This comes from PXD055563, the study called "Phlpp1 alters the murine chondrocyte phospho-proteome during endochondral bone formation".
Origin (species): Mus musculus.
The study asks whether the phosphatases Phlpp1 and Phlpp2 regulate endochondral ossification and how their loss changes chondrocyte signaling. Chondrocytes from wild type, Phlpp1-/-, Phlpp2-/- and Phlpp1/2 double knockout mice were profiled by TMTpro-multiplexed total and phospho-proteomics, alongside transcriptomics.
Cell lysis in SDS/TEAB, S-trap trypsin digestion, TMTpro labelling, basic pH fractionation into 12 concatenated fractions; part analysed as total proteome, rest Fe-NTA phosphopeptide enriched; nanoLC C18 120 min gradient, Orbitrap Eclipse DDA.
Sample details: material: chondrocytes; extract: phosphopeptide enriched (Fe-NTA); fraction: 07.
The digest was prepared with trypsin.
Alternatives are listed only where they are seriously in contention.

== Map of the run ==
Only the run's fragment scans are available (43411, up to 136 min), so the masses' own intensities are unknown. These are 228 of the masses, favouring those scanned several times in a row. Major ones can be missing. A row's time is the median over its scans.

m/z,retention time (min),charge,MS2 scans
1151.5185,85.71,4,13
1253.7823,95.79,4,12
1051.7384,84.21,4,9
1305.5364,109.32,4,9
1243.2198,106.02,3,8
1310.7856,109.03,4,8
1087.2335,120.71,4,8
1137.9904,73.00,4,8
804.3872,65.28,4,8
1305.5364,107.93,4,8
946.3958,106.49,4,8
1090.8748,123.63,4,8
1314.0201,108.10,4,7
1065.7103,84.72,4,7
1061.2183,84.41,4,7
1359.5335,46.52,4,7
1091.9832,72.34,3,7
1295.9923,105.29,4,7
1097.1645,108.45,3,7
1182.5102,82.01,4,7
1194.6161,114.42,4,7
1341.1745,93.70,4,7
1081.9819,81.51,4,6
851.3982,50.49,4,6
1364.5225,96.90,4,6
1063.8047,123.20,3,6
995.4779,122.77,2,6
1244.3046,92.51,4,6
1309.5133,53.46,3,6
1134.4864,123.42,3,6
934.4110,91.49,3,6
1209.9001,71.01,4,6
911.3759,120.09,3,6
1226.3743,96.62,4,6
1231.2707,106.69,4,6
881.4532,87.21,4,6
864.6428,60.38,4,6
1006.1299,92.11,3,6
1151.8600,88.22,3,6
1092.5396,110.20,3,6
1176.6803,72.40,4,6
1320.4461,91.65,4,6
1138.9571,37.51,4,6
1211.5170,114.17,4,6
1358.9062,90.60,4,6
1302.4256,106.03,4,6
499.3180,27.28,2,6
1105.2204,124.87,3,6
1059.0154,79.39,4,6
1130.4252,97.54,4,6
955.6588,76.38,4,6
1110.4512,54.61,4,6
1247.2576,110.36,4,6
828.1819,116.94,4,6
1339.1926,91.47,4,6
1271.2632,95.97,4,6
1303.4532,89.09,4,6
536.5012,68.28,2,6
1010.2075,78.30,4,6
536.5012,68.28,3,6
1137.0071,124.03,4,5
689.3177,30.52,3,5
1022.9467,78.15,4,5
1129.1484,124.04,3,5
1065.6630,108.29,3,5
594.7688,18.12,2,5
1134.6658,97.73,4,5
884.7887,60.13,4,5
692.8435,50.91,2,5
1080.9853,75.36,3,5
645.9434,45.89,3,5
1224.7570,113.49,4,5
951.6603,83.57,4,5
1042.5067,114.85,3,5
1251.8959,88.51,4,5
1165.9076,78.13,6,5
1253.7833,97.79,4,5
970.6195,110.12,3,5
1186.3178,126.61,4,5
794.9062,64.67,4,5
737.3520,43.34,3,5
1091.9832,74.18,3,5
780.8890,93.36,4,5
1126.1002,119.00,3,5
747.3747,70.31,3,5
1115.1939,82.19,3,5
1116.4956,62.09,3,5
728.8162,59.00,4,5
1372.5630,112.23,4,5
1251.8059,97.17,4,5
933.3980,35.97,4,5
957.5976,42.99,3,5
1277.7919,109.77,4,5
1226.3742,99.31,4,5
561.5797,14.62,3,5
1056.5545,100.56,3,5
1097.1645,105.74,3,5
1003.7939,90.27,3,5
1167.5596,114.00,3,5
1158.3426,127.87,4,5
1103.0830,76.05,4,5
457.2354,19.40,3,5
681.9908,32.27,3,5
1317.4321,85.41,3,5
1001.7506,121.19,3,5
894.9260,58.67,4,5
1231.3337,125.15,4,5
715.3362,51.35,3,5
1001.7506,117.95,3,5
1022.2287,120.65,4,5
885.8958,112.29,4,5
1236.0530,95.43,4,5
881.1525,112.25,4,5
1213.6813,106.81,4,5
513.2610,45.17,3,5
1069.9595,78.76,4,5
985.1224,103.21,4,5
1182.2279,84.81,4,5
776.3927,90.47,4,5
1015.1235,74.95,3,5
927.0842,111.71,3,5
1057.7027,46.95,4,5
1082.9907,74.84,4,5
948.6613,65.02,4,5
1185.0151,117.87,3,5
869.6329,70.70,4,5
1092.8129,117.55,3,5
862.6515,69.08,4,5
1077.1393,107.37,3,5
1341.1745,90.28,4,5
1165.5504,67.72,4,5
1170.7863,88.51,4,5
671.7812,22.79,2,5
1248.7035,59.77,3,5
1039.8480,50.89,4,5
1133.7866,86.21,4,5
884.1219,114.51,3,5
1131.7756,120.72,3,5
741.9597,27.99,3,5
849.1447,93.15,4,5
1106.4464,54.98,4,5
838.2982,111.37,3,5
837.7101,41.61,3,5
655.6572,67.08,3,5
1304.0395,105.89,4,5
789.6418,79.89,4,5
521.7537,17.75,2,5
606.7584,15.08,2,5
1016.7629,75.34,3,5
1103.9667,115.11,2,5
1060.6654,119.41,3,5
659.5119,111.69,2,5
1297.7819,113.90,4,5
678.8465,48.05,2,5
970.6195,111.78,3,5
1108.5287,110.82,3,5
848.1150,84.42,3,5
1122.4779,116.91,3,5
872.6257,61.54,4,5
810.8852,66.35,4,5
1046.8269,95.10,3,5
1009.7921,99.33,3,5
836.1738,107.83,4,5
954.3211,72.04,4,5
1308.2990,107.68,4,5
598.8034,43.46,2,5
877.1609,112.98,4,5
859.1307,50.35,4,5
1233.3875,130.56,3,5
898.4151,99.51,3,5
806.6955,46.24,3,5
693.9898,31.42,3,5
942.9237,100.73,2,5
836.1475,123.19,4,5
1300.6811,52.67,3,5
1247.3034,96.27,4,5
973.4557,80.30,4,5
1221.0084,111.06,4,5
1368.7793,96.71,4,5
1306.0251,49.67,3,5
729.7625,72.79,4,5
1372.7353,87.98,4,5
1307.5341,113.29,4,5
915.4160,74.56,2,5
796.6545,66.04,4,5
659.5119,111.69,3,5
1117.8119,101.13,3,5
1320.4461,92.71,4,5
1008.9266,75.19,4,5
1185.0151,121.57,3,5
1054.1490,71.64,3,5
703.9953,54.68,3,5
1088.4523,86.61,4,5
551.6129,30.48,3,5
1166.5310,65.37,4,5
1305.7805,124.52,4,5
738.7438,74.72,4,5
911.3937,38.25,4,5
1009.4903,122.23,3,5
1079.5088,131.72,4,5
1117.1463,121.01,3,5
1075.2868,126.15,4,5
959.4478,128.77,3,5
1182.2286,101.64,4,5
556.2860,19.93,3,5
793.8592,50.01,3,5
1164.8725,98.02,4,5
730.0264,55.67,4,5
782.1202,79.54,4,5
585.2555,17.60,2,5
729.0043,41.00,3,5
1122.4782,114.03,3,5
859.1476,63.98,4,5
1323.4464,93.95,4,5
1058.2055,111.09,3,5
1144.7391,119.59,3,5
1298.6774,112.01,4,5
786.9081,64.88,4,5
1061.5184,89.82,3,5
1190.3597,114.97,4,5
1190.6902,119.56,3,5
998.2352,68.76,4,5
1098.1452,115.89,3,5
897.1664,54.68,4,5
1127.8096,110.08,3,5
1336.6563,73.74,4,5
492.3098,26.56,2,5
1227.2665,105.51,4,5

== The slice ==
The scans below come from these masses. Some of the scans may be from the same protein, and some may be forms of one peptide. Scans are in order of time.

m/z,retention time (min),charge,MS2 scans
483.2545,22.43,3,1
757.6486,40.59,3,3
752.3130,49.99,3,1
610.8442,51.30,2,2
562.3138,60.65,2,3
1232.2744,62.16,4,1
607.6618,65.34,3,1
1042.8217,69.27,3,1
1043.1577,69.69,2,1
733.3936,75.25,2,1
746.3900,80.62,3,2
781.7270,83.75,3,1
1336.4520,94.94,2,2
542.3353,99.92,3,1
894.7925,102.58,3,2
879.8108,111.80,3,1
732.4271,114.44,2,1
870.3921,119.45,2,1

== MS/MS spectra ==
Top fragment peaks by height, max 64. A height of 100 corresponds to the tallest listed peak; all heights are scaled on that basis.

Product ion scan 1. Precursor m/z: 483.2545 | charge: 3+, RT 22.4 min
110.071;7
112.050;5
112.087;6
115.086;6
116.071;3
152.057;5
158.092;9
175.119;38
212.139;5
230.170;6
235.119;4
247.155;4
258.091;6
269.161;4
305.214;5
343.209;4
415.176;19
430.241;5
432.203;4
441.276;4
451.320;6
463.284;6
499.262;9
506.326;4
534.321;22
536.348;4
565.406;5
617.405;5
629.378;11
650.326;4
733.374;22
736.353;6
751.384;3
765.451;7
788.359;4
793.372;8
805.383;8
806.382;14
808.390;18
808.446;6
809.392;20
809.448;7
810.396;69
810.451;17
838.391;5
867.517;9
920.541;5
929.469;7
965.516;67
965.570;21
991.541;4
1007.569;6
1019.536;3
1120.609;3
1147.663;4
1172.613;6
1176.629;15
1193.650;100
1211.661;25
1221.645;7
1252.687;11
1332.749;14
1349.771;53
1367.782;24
Peptide matches: {"(tmtpro)-VGRPHS(ph)SPAR": "90%"}
Source protein: T-complex protein 11-like protein 1 (Tcp11l1, Q8BTG3)
Assigned peaks: 110.071 Imm-H; 112.087 Imm-R-17; 158.092 y1-17; 175.119 y1; 305.214 intact tag; 343.209 y3; 430.241 y4; 499.262 y5-98; 617.405 b3; 733.374 y7-98; 920.541 b6-98; 1007.569 b7-98

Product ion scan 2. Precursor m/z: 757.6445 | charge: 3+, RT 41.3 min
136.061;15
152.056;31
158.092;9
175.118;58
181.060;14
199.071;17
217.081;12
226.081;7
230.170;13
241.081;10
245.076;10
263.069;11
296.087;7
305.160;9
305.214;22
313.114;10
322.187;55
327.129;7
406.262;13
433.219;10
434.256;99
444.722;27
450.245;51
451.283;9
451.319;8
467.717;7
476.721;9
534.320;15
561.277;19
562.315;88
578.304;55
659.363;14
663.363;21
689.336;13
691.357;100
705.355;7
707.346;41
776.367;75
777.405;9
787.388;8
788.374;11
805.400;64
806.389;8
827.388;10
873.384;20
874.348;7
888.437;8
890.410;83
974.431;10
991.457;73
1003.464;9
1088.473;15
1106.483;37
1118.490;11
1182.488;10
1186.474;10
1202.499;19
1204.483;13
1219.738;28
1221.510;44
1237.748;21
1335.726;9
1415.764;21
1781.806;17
Peptide matches: {"(tmtpro)-EQENM(ox)DDTNS(ph)EQQFR": "99%"}
Source protein: Protein furry homolog (Fry, E9Q8I9)
Assigned peaks: 158.092 y1-17; 175.118 y1; 199.071 internal DT-18; 217.081 internal DT; 263.069 internal M(ox)D; 305.160 y2-17; 305.214 intact tag; 322.187 y2; 406.262 a1; 433.219 y3-17; 434.256 b1; 450.245 y3; 534.320 a2; 561.277 y4-17; 562.315 b2; 578.304 y4; 663.363 a3; 689.336 y5-18; 691.357 b3; 707.346 y5; 776.367 y6-98; 777.405 a4; 787.388 b4-18; 788.374 b4-17; 805.400 b4; 874.348 y6; 888.437 b5-64; 890.410 y7-98; 991.457 y8-98; 1003.464 b6-64; 1106.483 y9-98; 1118.490 b7-64; 1182.488 b7; 1221.510 y10-98

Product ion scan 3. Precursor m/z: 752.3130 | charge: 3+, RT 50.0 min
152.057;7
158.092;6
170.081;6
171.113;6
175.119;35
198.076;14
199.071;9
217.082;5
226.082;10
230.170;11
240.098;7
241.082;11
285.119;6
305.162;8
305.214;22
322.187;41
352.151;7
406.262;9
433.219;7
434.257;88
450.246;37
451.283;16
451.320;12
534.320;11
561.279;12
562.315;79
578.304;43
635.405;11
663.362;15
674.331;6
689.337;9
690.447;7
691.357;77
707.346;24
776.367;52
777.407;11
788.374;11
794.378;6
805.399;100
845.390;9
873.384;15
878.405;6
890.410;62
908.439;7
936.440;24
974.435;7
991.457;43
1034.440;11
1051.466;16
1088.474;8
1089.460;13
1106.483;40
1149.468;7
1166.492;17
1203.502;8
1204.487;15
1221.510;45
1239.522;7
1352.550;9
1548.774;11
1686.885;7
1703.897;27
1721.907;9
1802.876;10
Compared with scan 2, this peptide measures about 15.99 Da lighter. Recurring here: that scan's b2, b3, b4, y1, y2, y3, y4 and y5. Moved by the same mass: scan 2's b7 to 1166.492.
Peptide matches: {"(tmtpro)-EQENMDDTNS(ph)EQQFR": "98%"}
Source protein: Protein furry homolog (Fry, E9Q8I9)
Assigned peaks: 158.092 y1-17; 175.119 y1; 199.071 internal DT-18; 217.082 internal DT; 305.162 y2-17; 305.214 intact tag; 322.187 y2; 406.262 a1; 433.219 y3-17; 434.257 b1; 450.246 y3; 534.320 a2; 561.279 y4-17; 562.315 b2; 578.304 y4; 663.362 a3; 674.331 b3-17; 689.337 y5-18; 691.357 b3; 707.346 y5; 776.367 y6-98; 777.407 a4; 788.374 b4-17; 805.399 b4; 890.410 y7-98; 936.440 b5; 991.457 y8-98; 1034.440 b6-17; 1051.466 b6; 1106.483 y9-98; 1149.468 b7-17; 1166.492 b7; 1221.510 y10-98; 1352.550 y11-98

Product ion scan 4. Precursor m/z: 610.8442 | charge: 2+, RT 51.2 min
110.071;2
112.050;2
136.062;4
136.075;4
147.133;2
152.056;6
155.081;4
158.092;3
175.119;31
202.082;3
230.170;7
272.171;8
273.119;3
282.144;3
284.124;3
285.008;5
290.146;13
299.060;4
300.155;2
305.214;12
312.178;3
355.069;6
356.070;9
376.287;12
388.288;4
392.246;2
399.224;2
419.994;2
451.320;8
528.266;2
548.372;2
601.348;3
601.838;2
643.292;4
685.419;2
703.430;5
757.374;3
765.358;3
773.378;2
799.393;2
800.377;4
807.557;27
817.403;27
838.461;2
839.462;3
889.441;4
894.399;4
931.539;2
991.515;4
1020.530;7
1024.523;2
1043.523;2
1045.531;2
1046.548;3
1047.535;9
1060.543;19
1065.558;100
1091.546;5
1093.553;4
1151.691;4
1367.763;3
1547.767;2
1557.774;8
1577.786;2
Peptide matches: {"(tmtpro)-VPTTVEDR": "99%"}
Source protein: Golgi reassembly-stacking protein 2 (Gorasp2, Q99JX3)
Assigned peaks: 158.092 y1-17; 175.119 y1; 273.119 y2-17; 282.144 internal PTT-18; 290.146 y2; 300.155 internal PTT; 305.214 intact tag; 376.287 a1; 399.224 internal PTTV; 528.266 internal PTTVE; 601.838 precursor-18^2+; 643.292 internal PTTVED; 685.419 b4-18; 703.430 b4; 799.393 y7-18; 800.377 y7-17; 817.403 y7; 931.539 b6

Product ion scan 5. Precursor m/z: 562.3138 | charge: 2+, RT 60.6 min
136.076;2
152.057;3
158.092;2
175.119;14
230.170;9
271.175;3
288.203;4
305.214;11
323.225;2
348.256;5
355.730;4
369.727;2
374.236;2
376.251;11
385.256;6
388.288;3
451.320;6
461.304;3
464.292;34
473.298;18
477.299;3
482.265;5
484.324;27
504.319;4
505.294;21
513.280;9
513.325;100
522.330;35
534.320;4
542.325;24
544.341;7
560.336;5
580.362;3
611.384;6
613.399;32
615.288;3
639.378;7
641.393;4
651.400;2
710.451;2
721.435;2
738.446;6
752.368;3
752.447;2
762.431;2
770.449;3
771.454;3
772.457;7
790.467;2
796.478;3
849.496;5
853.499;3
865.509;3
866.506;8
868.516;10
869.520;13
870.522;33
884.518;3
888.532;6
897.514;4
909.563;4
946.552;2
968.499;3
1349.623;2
Peptide matches: {"(tmtpro)-PAS(ph)PVLR": "90%"}
Assigned peaks: 158.092 y1-17; 175.119 y1; 271.175 y2-17; 288.203 y2; 305.214 intact tag; 473.298 b2; 484.324 y4; 513.325 precursor-98^2+; 542.325 b3-98; 639.378 b4-98; 738.446 b5-98

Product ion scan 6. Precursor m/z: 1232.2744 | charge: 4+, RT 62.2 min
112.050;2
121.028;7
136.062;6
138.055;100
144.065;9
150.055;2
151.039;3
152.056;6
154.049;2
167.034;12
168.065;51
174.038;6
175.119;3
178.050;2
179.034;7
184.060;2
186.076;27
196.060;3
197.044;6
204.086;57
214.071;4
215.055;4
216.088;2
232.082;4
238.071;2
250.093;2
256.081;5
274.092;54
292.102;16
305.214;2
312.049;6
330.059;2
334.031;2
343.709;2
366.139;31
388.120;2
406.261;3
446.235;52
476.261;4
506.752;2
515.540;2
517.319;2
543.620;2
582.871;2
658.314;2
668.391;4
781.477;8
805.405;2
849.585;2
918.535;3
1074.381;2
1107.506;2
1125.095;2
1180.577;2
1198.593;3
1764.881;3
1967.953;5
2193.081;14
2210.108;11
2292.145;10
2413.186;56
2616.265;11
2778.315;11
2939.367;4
Peptide matches: {"(tmtpro)-TVYLHANQTGYPDPSSR, glycosylated (about 2716 Da of glycan, composition uncertain)": "90%"}
Source protein: Aggrecan core protein (Acan, Q61282)
Assigned peaks: 138.055 ox HexNAc fragment; 144.065 ox HexNAc fragment; 168.065 ox HexNAc-2H2O; 175.119 y1; 186.076 ox HexNAc-H2O; 204.086 ox HexNAc; 274.092 ox NeuAc-H2O; 292.102 ox NeuAc; 305.214 intact tag; 366.139 ox HexHexNAc; 406.261 b1; 446.235 y4; 658.314 y6; 668.391 b3; 781.477 b4; 918.535 b5; 1107.506 y10; 1764.881 b13; 2210.108 Y0; 2413.186 Y1; 2616.265 Y2; 2778.315 Y3

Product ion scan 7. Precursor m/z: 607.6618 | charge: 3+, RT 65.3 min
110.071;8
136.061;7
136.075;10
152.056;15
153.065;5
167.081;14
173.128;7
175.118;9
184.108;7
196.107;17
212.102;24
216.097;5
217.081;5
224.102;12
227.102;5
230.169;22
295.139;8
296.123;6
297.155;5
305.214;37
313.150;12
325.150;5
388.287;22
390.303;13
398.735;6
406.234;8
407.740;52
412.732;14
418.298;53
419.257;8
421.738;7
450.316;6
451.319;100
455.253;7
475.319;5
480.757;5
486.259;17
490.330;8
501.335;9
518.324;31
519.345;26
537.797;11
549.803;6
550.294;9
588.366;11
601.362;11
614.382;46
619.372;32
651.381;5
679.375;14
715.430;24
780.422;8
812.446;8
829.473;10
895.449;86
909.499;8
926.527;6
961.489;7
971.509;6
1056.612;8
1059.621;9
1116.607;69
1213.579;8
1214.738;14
Peptide matches: {"(tmtpro)-ITC(cam)TDPNTYK(tmtpro)": "99%"}
Source protein: Aggrecan core protein (Acan, Q61282)
Assigned peaks: 136.075 Imm-Y; 184.108 internal PN-28; 212.102 internal PN; 216.097 internal NT; 217.081 internal TD; 295.139 internal PNT-18; 305.214 intact tag; 313.150 internal PNT; 390.303 a1; 406.234 y4-18^2+; 418.298 b1; 451.319 y1; 455.253 y5-17^2+; 501.335 b2-18; 519.345 b2; 614.382 y2; 651.381 a3; 679.375 b3; 715.430 y3; 780.422 b4; 812.446 y4-17; 829.473 y4; 895.449 b5; 909.499 y5-17; 926.527 y5

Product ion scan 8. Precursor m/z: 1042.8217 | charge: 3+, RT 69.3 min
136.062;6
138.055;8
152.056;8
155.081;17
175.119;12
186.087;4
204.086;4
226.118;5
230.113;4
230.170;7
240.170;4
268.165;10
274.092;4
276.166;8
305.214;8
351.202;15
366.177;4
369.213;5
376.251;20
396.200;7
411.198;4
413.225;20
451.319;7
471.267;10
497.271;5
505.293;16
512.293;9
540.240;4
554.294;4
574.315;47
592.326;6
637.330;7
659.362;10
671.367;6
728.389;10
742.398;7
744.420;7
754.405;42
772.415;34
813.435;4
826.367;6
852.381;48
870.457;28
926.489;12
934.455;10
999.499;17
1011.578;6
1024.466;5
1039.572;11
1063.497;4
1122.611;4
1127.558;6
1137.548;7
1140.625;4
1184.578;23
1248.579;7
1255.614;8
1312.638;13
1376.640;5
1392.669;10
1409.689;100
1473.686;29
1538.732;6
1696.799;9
Peptide matches: {"(tmtpro)-AESPT(ph)PGLTQGTEPGAGQEGAM(ox)FVHTR": "70%", "(tmtpro)-AES(ph)PTPGLTQGTEPGAGQEGAM(ox)FVHTR": "25%"}
Source protein: Vacuolar fusion protein MON1 homolog A (Mon1a, Q6PDG8)
Assigned peaks (first sequence): 155.081 internal PG; 175.119 y1; 186.087 internal QG; 226.118 internal PGA; 230.113 internal TQ; 268.165 internal PGL; 276.166 y2; 305.214 intact tag; 369.213 internal PGLT; 376.251 b1; 396.200 y3-17; 411.198 internal PGAGQ; 413.225 y3; 497.271 internal PGLTQ; 505.293 b2; 512.293 y4; 540.240 internal PGAGQE; 554.294 internal PGLTQG; 574.315 b3-18; 592.326 b3; 659.362 y5; 671.367 b4-18; 742.398 y6-64; 772.415 b5-98; 813.435 y7-64; 870.457 y8-64; 926.489 b7-98; 934.455 y8; 999.499 y9-64; 1024.466 b7; 1039.572 b8-98; 1063.497 y9; 1127.558 y10-64; 1137.548 b8; 1140.625 b9-98; 1184.578 y11-64; 1248.579 y11; 1255.614 y12-64; 1312.638 y13-64; 1376.640 y13; 1409.689 y14-64; 1473.686 y14; 1538.732 y15-64; 1696.799 y17-64

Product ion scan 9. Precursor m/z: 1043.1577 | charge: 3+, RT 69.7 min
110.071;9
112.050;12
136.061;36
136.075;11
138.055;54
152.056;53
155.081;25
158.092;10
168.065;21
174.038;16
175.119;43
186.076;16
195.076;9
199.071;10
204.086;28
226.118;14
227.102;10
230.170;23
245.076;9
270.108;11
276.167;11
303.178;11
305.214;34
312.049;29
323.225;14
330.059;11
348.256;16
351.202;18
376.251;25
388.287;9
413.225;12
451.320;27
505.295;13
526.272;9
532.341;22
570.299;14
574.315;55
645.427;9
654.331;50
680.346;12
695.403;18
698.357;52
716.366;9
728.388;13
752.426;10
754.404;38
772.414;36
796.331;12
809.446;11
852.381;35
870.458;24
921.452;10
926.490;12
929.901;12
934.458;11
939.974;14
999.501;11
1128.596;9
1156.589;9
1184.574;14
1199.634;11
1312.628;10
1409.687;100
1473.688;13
Peptide matches: {"(tmtpro)-AES(ph)PTPGLTQGTEPGAGQEGAM(ox)FVHTR isolated at M+1": "85%", "(tmtpro)-AESPT(ph)PGLTQGTEPGAGQEGAM(ox)FVHTR isolated at M+1": "5%"}
Source protein: Vacuolar fusion protein MON1 homolog A (Mon1a, Q6PDG8)
Assigned peaks (first sequence): 110.071 Imm-H; 158.092 y1-17; 175.119 y1; 226.118 internal PGA; 276.167 y2; 305.214 intact tag; 348.256 a1; 376.251 b1; 413.225 y3; 505.295 b2; 574.315 b3-98; 772.414 b5-98; 870.458 y8-64; 926.490 b7-98; 934.458 y8; 999.501 y9-64; 1184.574 y11-64; 1409.687 y14-64; 1473.688 y14

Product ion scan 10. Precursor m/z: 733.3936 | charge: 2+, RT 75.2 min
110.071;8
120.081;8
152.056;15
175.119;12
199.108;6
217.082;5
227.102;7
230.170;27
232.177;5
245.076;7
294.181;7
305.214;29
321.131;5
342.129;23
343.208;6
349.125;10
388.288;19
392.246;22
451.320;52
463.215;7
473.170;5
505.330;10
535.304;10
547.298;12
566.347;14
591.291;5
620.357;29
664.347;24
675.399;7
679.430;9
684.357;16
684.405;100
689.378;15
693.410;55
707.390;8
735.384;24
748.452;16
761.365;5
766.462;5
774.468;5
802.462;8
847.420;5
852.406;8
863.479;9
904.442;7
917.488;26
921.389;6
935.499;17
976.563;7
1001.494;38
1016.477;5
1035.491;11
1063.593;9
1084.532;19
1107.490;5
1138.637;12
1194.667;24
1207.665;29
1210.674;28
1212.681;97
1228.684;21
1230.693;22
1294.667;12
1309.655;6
Peptide matches: {"(tmtpro)-SLDS(ph)LDK(tmtpro)": "60%", "(tmtpro)-SLDS(ph)IDK(tmtpro)": "35%"}
Source protein: Protein furry homolog (Fry, E9Q8I9)
Assigned peaks (first sequence): 305.214 intact tag; 392.246 b1; 451.320 y1; 505.330 b2; 566.347 y2; 620.357 b3; 679.430 y3; 684.405 precursor-98^2+; 689.378 b4-98; 748.452 y4-98; 802.462 b5-98; 863.479 y5-98; 917.488 b6-98; 976.563 y6-98

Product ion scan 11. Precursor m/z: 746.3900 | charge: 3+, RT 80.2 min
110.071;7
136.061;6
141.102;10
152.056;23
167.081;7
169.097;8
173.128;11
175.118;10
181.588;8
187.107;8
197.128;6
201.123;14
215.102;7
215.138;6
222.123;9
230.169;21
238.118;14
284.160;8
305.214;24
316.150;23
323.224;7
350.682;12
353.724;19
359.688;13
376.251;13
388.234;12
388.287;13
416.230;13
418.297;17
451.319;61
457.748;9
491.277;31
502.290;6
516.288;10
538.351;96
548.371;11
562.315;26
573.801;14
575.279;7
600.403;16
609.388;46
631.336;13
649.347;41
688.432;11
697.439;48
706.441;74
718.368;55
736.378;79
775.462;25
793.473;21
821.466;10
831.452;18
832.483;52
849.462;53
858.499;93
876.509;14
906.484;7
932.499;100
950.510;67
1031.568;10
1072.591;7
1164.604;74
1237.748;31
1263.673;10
Peptide matches: {"(tmtpro)-ADASSLTVDVTS(ph)PASK(tmtpro)": "90%", "(tmtpro)-ADASSLTVDVT(ph)SPASK(tmtpro)": "10%"}
Source protein: Golgi reassembly-stacking protein 2 (Gorasp2, Q99JX3)
Assigned peaks (first sequence): 141.102 internal PA-28; 169.097 internal PA; 173.128 internal SL-28; 187.107 internal VD-28; 197.128 internal LT-18; 201.123 internal SL; 215.102 internal VD; 215.138 internal LT; 305.214 intact tag; 316.150 internal TVD; 353.724 y4^2+; 376.251 b1; 388.234 y5-98^2+; 451.319 y1; 491.277 b2; 538.351 y2; 562.315 b3; 609.388 y3; 631.336 b4-18; 649.347 b4; 688.432 y4-18; 706.441 y4; 718.368 b5-18; 736.378 b5; 775.462 y5-98; 821.466 a6; 831.452 b6-18; 849.462 b6; 876.509 y6-98; 932.499 b7-18; 950.510 b7; 1031.568 b8-18; 1164.604 b9; 1263.673 b10

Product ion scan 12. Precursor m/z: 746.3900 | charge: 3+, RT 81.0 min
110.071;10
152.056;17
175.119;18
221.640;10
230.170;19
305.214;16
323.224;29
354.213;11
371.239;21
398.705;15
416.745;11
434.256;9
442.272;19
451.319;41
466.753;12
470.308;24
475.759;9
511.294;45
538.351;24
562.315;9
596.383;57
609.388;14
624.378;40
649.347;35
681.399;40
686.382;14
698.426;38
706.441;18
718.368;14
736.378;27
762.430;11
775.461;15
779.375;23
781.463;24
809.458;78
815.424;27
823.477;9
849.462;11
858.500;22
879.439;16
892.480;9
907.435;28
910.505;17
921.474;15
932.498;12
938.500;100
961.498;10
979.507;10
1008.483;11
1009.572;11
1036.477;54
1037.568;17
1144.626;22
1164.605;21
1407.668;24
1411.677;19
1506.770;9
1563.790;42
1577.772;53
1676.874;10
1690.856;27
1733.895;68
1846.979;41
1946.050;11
Same precursor as scan 11. Recurring here: that scan's b4, b5, b6, b9, y1, y2, y3 and y4.
Peptide matches: {"(tmtpro)-ADASSLTVDVTS(ph)PASK(tmtpro)": "95%"}
Source protein: Golgi reassembly-stacking protein 2 (Gorasp2, Q99JX3)
Assigned peaks: 305.214 intact tag; 451.319 y1; 538.351 y2; 562.315 b3; 609.388 y3; 649.347 b4; 706.441 y4; 718.368 b5-18; 736.378 b5; 775.461 y5-98; 849.462 b6; 932.498 b7-18; 1164.605 b9

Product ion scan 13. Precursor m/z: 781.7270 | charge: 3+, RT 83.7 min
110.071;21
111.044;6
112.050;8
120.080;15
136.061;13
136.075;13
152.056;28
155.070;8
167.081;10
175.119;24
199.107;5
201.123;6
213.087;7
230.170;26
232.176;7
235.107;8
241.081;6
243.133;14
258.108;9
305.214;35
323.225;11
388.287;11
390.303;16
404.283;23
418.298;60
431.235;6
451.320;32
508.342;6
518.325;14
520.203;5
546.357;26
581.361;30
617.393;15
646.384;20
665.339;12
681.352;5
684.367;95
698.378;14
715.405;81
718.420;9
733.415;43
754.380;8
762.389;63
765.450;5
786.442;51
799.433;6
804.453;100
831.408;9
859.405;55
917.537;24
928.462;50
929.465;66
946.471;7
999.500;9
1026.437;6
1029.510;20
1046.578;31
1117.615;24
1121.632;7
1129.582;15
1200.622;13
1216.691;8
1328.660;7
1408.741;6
Peptide matches: {"(tmtpro)-VNQSALEAVTPS(ph)PSFQQR": "98%"}
Source protein: DCC-interacting protein 13-alpha (Appl1, Q8K3H0)
Assigned peaks: 120.080 Imm-F; 175.119 y1; 199.107 internal TP; 201.123 internal VT; 235.107 internal SF; 243.133 internal LE; 305.214 intact tag; 404.283 b1; 431.235 y3; 518.325 b2; 646.384 b3; 665.339 y5; 715.405 b4-18; 733.415 b4; 762.389 y6; 786.442 b5-18; 804.453 b5; 831.408 y7-98; 917.537 b6; 928.462 y8-98; 1026.437 y8; 1029.510 y9-98; 1046.578 b7; 1117.615 b8; 1216.691 b9; 1328.660 y12-98

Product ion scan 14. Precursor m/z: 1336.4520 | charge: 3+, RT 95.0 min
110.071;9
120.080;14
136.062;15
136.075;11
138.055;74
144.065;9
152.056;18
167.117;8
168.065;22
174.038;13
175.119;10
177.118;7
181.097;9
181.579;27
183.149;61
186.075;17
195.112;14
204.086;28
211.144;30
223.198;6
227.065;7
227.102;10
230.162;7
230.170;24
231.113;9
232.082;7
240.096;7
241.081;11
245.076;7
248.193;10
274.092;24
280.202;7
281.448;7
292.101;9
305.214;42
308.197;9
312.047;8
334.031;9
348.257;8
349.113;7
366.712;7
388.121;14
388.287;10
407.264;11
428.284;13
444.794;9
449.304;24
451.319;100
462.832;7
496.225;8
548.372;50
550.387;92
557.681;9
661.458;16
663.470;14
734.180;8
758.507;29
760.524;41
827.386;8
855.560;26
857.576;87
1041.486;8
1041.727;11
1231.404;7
Peptide matches: unknown

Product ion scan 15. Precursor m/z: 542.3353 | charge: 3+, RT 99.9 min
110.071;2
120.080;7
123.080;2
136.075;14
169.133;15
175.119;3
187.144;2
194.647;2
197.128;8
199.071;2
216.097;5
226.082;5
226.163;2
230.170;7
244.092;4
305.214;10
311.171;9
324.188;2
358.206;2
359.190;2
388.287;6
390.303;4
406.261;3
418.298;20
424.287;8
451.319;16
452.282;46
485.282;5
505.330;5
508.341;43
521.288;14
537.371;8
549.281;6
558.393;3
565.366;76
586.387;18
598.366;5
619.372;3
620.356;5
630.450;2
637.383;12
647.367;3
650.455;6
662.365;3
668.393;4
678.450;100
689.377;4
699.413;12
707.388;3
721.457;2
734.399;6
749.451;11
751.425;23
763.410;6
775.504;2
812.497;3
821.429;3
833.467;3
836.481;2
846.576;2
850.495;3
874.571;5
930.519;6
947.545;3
Peptide matches: {"(tmtpro)-FILPVNEGK(tmtpro)": "99%"}
Source protein: Ribosome maturation protein SBDS (Sbds, P70122)
Assigned peaks: 120.080 Imm-F; 169.133 internal PV-28; 197.128 internal PV; 216.097 internal NE-28; 226.082 internal NE-18; 226.163 y1^2+; 244.092 internal NE; 305.214 intact tag; 311.171 internal PVN; 424.287 a1; 451.319 y1; 452.282 b1; 508.341 y2; 537.371 a2; 565.366 b2; 619.372 y3-18; 620.356 y3-17; 637.383 y3; 650.455 a3; 678.450 b3; 734.399 y4-17; 751.425 y4; 775.504 b4; 833.467 y5-17; 846.576 a5; 850.495 y5; 874.571 b5; 930.519 y6-17; 947.545 y6

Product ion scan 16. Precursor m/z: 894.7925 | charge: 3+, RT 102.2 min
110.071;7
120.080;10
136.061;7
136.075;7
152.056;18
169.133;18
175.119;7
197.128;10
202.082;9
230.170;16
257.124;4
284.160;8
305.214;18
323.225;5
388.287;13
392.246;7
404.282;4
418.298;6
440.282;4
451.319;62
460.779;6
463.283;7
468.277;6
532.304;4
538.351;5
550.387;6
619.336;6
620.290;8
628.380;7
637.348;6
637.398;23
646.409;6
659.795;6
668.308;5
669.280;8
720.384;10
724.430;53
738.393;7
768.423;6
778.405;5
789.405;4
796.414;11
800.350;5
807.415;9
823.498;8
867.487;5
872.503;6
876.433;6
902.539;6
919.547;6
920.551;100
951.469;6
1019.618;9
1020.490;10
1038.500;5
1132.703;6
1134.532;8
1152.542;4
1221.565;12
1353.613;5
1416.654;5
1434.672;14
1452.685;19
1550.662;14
Peptide matches: {"(tmtpro)-SASSTS(ph)SGSNSNVLVPVSWK(tmtpro)": "45%", "(tmtpro)-SASSTSS(ph)GSNSNVLVPVSWK(tmtpro)": "25%", "(tmtpro)-SASSTSSGS(ph)NSNVLVPVSWK(tmtpro)": "10%", "(tmtpro)-SAS(ph)STSSGSNSNVLVPVSWK(tmtpro)": "5%"}
Source protein: Protein furry homolog (Fry, E9Q8I9)
Assigned peaks (first sequence): 169.133 internal VP-28; 197.128 internal VP; 202.082 internal SN; 284.160 internal PVS; 305.214 intact tag; 392.246 b1; 451.319 y1; 460.779 y5^2+; 463.283 b2; 532.304 b3-18; 619.336 b4-18; 637.348 b4; 637.398 y2; 720.384 b5-18; 724.430 y3; 738.393 b5; 807.415 b6-98; 823.498 y4; 902.539 y5-18; 920.551 y5; 951.469 b8-98; 1019.618 y6; 1038.500 b9-98; 1132.703 y7; 1152.542 b10-98; 1353.613 b12-98; 1452.685 b13-98; 1550.662 b13

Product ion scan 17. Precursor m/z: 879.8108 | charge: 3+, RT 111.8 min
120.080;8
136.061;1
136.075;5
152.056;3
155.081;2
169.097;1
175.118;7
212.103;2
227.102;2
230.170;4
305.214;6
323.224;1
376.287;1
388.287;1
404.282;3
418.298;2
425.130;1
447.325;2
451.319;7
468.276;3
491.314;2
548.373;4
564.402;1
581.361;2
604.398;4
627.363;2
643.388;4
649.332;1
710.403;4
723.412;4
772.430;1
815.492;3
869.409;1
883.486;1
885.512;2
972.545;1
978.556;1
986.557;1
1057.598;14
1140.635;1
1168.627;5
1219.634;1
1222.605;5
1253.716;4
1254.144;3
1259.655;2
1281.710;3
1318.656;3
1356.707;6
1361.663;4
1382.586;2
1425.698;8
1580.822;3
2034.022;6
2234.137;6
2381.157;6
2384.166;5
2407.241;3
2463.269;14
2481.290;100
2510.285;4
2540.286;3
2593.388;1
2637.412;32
Peptide matches: unassigned

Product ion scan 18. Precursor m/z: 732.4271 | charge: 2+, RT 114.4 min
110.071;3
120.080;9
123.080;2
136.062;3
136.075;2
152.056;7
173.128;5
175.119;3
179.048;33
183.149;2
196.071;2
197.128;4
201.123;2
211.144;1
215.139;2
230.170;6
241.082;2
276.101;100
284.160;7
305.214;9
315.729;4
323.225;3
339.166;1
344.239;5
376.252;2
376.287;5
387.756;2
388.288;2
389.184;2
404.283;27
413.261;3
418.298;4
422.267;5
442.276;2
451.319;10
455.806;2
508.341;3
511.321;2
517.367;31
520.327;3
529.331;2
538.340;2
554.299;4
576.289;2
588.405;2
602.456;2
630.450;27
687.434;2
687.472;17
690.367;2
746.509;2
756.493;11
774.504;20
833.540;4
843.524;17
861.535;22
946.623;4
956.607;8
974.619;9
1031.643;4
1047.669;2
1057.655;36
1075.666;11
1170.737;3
Peptide matches: {"(tmtpro)-VLLGSSLTIPC(cam)": "99%"}
Source protein: Aggrecan core protein (Acan, Q61282)
Assigned peaks: 173.128 internal SL-28; 179.048 y1; 183.149 internal IP-28; 197.128 internal LT-18; 201.123 internal SL; 211.144 internal IP; 215.139 internal LT; 276.101 y2; 305.214 intact tag; 376.287 a1; 389.184 y3; 404.283 b1; 517.367 b2; 602.456 a3; 630.450 b3; 687.472 b4; 746.509 a5; 756.493 b5-18; 774.504 b5; 833.540 a6; 843.524 b6-18; 861.535 b6; 946.623 a7; 956.607 b7-18; 974.619 b7; 1047.669 a8; 1057.655 b8-18; 1075.666 b8; 1170.737 b9-18

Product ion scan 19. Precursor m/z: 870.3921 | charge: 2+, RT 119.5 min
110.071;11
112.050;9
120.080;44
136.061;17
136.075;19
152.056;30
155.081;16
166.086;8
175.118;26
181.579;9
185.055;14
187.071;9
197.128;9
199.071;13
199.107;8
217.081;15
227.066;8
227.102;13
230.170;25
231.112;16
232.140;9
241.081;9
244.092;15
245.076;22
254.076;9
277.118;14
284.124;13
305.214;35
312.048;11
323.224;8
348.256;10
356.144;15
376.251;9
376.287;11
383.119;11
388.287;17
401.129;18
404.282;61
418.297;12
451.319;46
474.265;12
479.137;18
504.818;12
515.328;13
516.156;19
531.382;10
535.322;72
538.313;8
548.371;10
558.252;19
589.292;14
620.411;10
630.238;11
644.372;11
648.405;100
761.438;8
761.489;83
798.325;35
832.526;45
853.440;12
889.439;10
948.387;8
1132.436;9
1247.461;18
Peptide matches: {"(tmtpro)-VMLLADS(ph)SEDEF": "65%", "(tmtpro)-VMLLADSS(ph)EDEF": "30%"}
Source protein: Armadillo-like helical domain-containing protein 4 (Armh4, Q8BT18)
Assigned peaks (first sequence): 120.080 Imm-F; 166.086 y1; 277.118 y2-18; 305.214 intact tag; 376.287 a1; 404.282 b1; 535.322 b2; 620.411 a3; 648.405 b3; 761.489 b4; 832.526 b5

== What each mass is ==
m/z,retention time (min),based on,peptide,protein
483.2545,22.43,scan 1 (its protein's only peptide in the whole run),(tmtpro)-VGRPHS(ph)SPAR,Tcp11l1 (rests on one peptide)
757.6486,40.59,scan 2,(tmtpro)-EQENM(ox)DDTNS(ph)EQQFR,Fry
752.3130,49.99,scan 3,(tmtpro)-EQENMDDTNS(ph)EQQFR,Fry
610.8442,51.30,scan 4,(tmtpro)-VPTTVEDR,Gorasp2
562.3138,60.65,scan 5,(tmtpro)-PAS(ph)PVLR,-
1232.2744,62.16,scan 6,(tmtpro)-TVYLHANQTGYPDPSSR plus an N-glycan near 2716 Da; its composition is open,Acan
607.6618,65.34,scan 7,(tmtpro)-ITC(cam)TDPNTYK(tmtpro),Acan
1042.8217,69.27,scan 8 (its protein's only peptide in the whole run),(tmtpro)-AESPT(ph)PGLTQGTEPGAGQEGAM(ox)FVHTR (site uncertain),Mon1a (rests on one peptide)
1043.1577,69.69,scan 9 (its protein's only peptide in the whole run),(tmtpro)-AES(ph)PTPGLTQGTEPGAGQEGAM(ox)FVHTR isolated at M+1 (site uncertain),Mon1a (rests on one peptide)
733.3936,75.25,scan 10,(tmtpro)-SLDS(ph)LDK(tmtpro) (I or L uncertain),Fry
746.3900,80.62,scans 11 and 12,(tmtpro)-ADASSLTVDVTS(ph)PASK(tmtpro),Gorasp2
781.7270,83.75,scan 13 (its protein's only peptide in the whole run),(tmtpro)-VNQSALEAVTPS(ph)PSFQQR,Appl1 (rests on one peptide)
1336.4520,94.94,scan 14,unknown,-
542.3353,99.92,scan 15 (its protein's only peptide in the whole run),(tmtpro)-FILPVNEGK(tmtpro),Sbds (rests on one peptide)
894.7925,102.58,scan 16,(tmtpro)-SASSTS(ph)SGSNSNVLVPVSWK(tmtpro) (site uncertain),Fry
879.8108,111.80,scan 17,unknown,-
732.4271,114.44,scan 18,(tmtpro)-VLLGSSLTIPC(cam),Acan
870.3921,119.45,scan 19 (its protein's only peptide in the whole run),(tmtpro)-VMLLADS(ph)SEDEF (site uncertain),Armh4 (rests on one peptide)

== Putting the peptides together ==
- Scans 2, 3, 10 and 16: 3 peptides of Protein furry homolog (Fry, E9Q8I9). These scans cover residues 2373-2392, 2450-2464 and 2495-2501 of its 3020 residues.
- Scans 4, 11 and 12: 2 peptides of Golgi reassembly-stacking protein 2 (Gorasp2, Q99JX3). These scans cover residues 407-430 of its 451 residues.
- Scans 6, 7 and 18: 3 peptides of Aggrecan core protein (Acan, Q61282). These scans cover residues 41-51, 327-343 and 2103-2112 of its 2132 residues.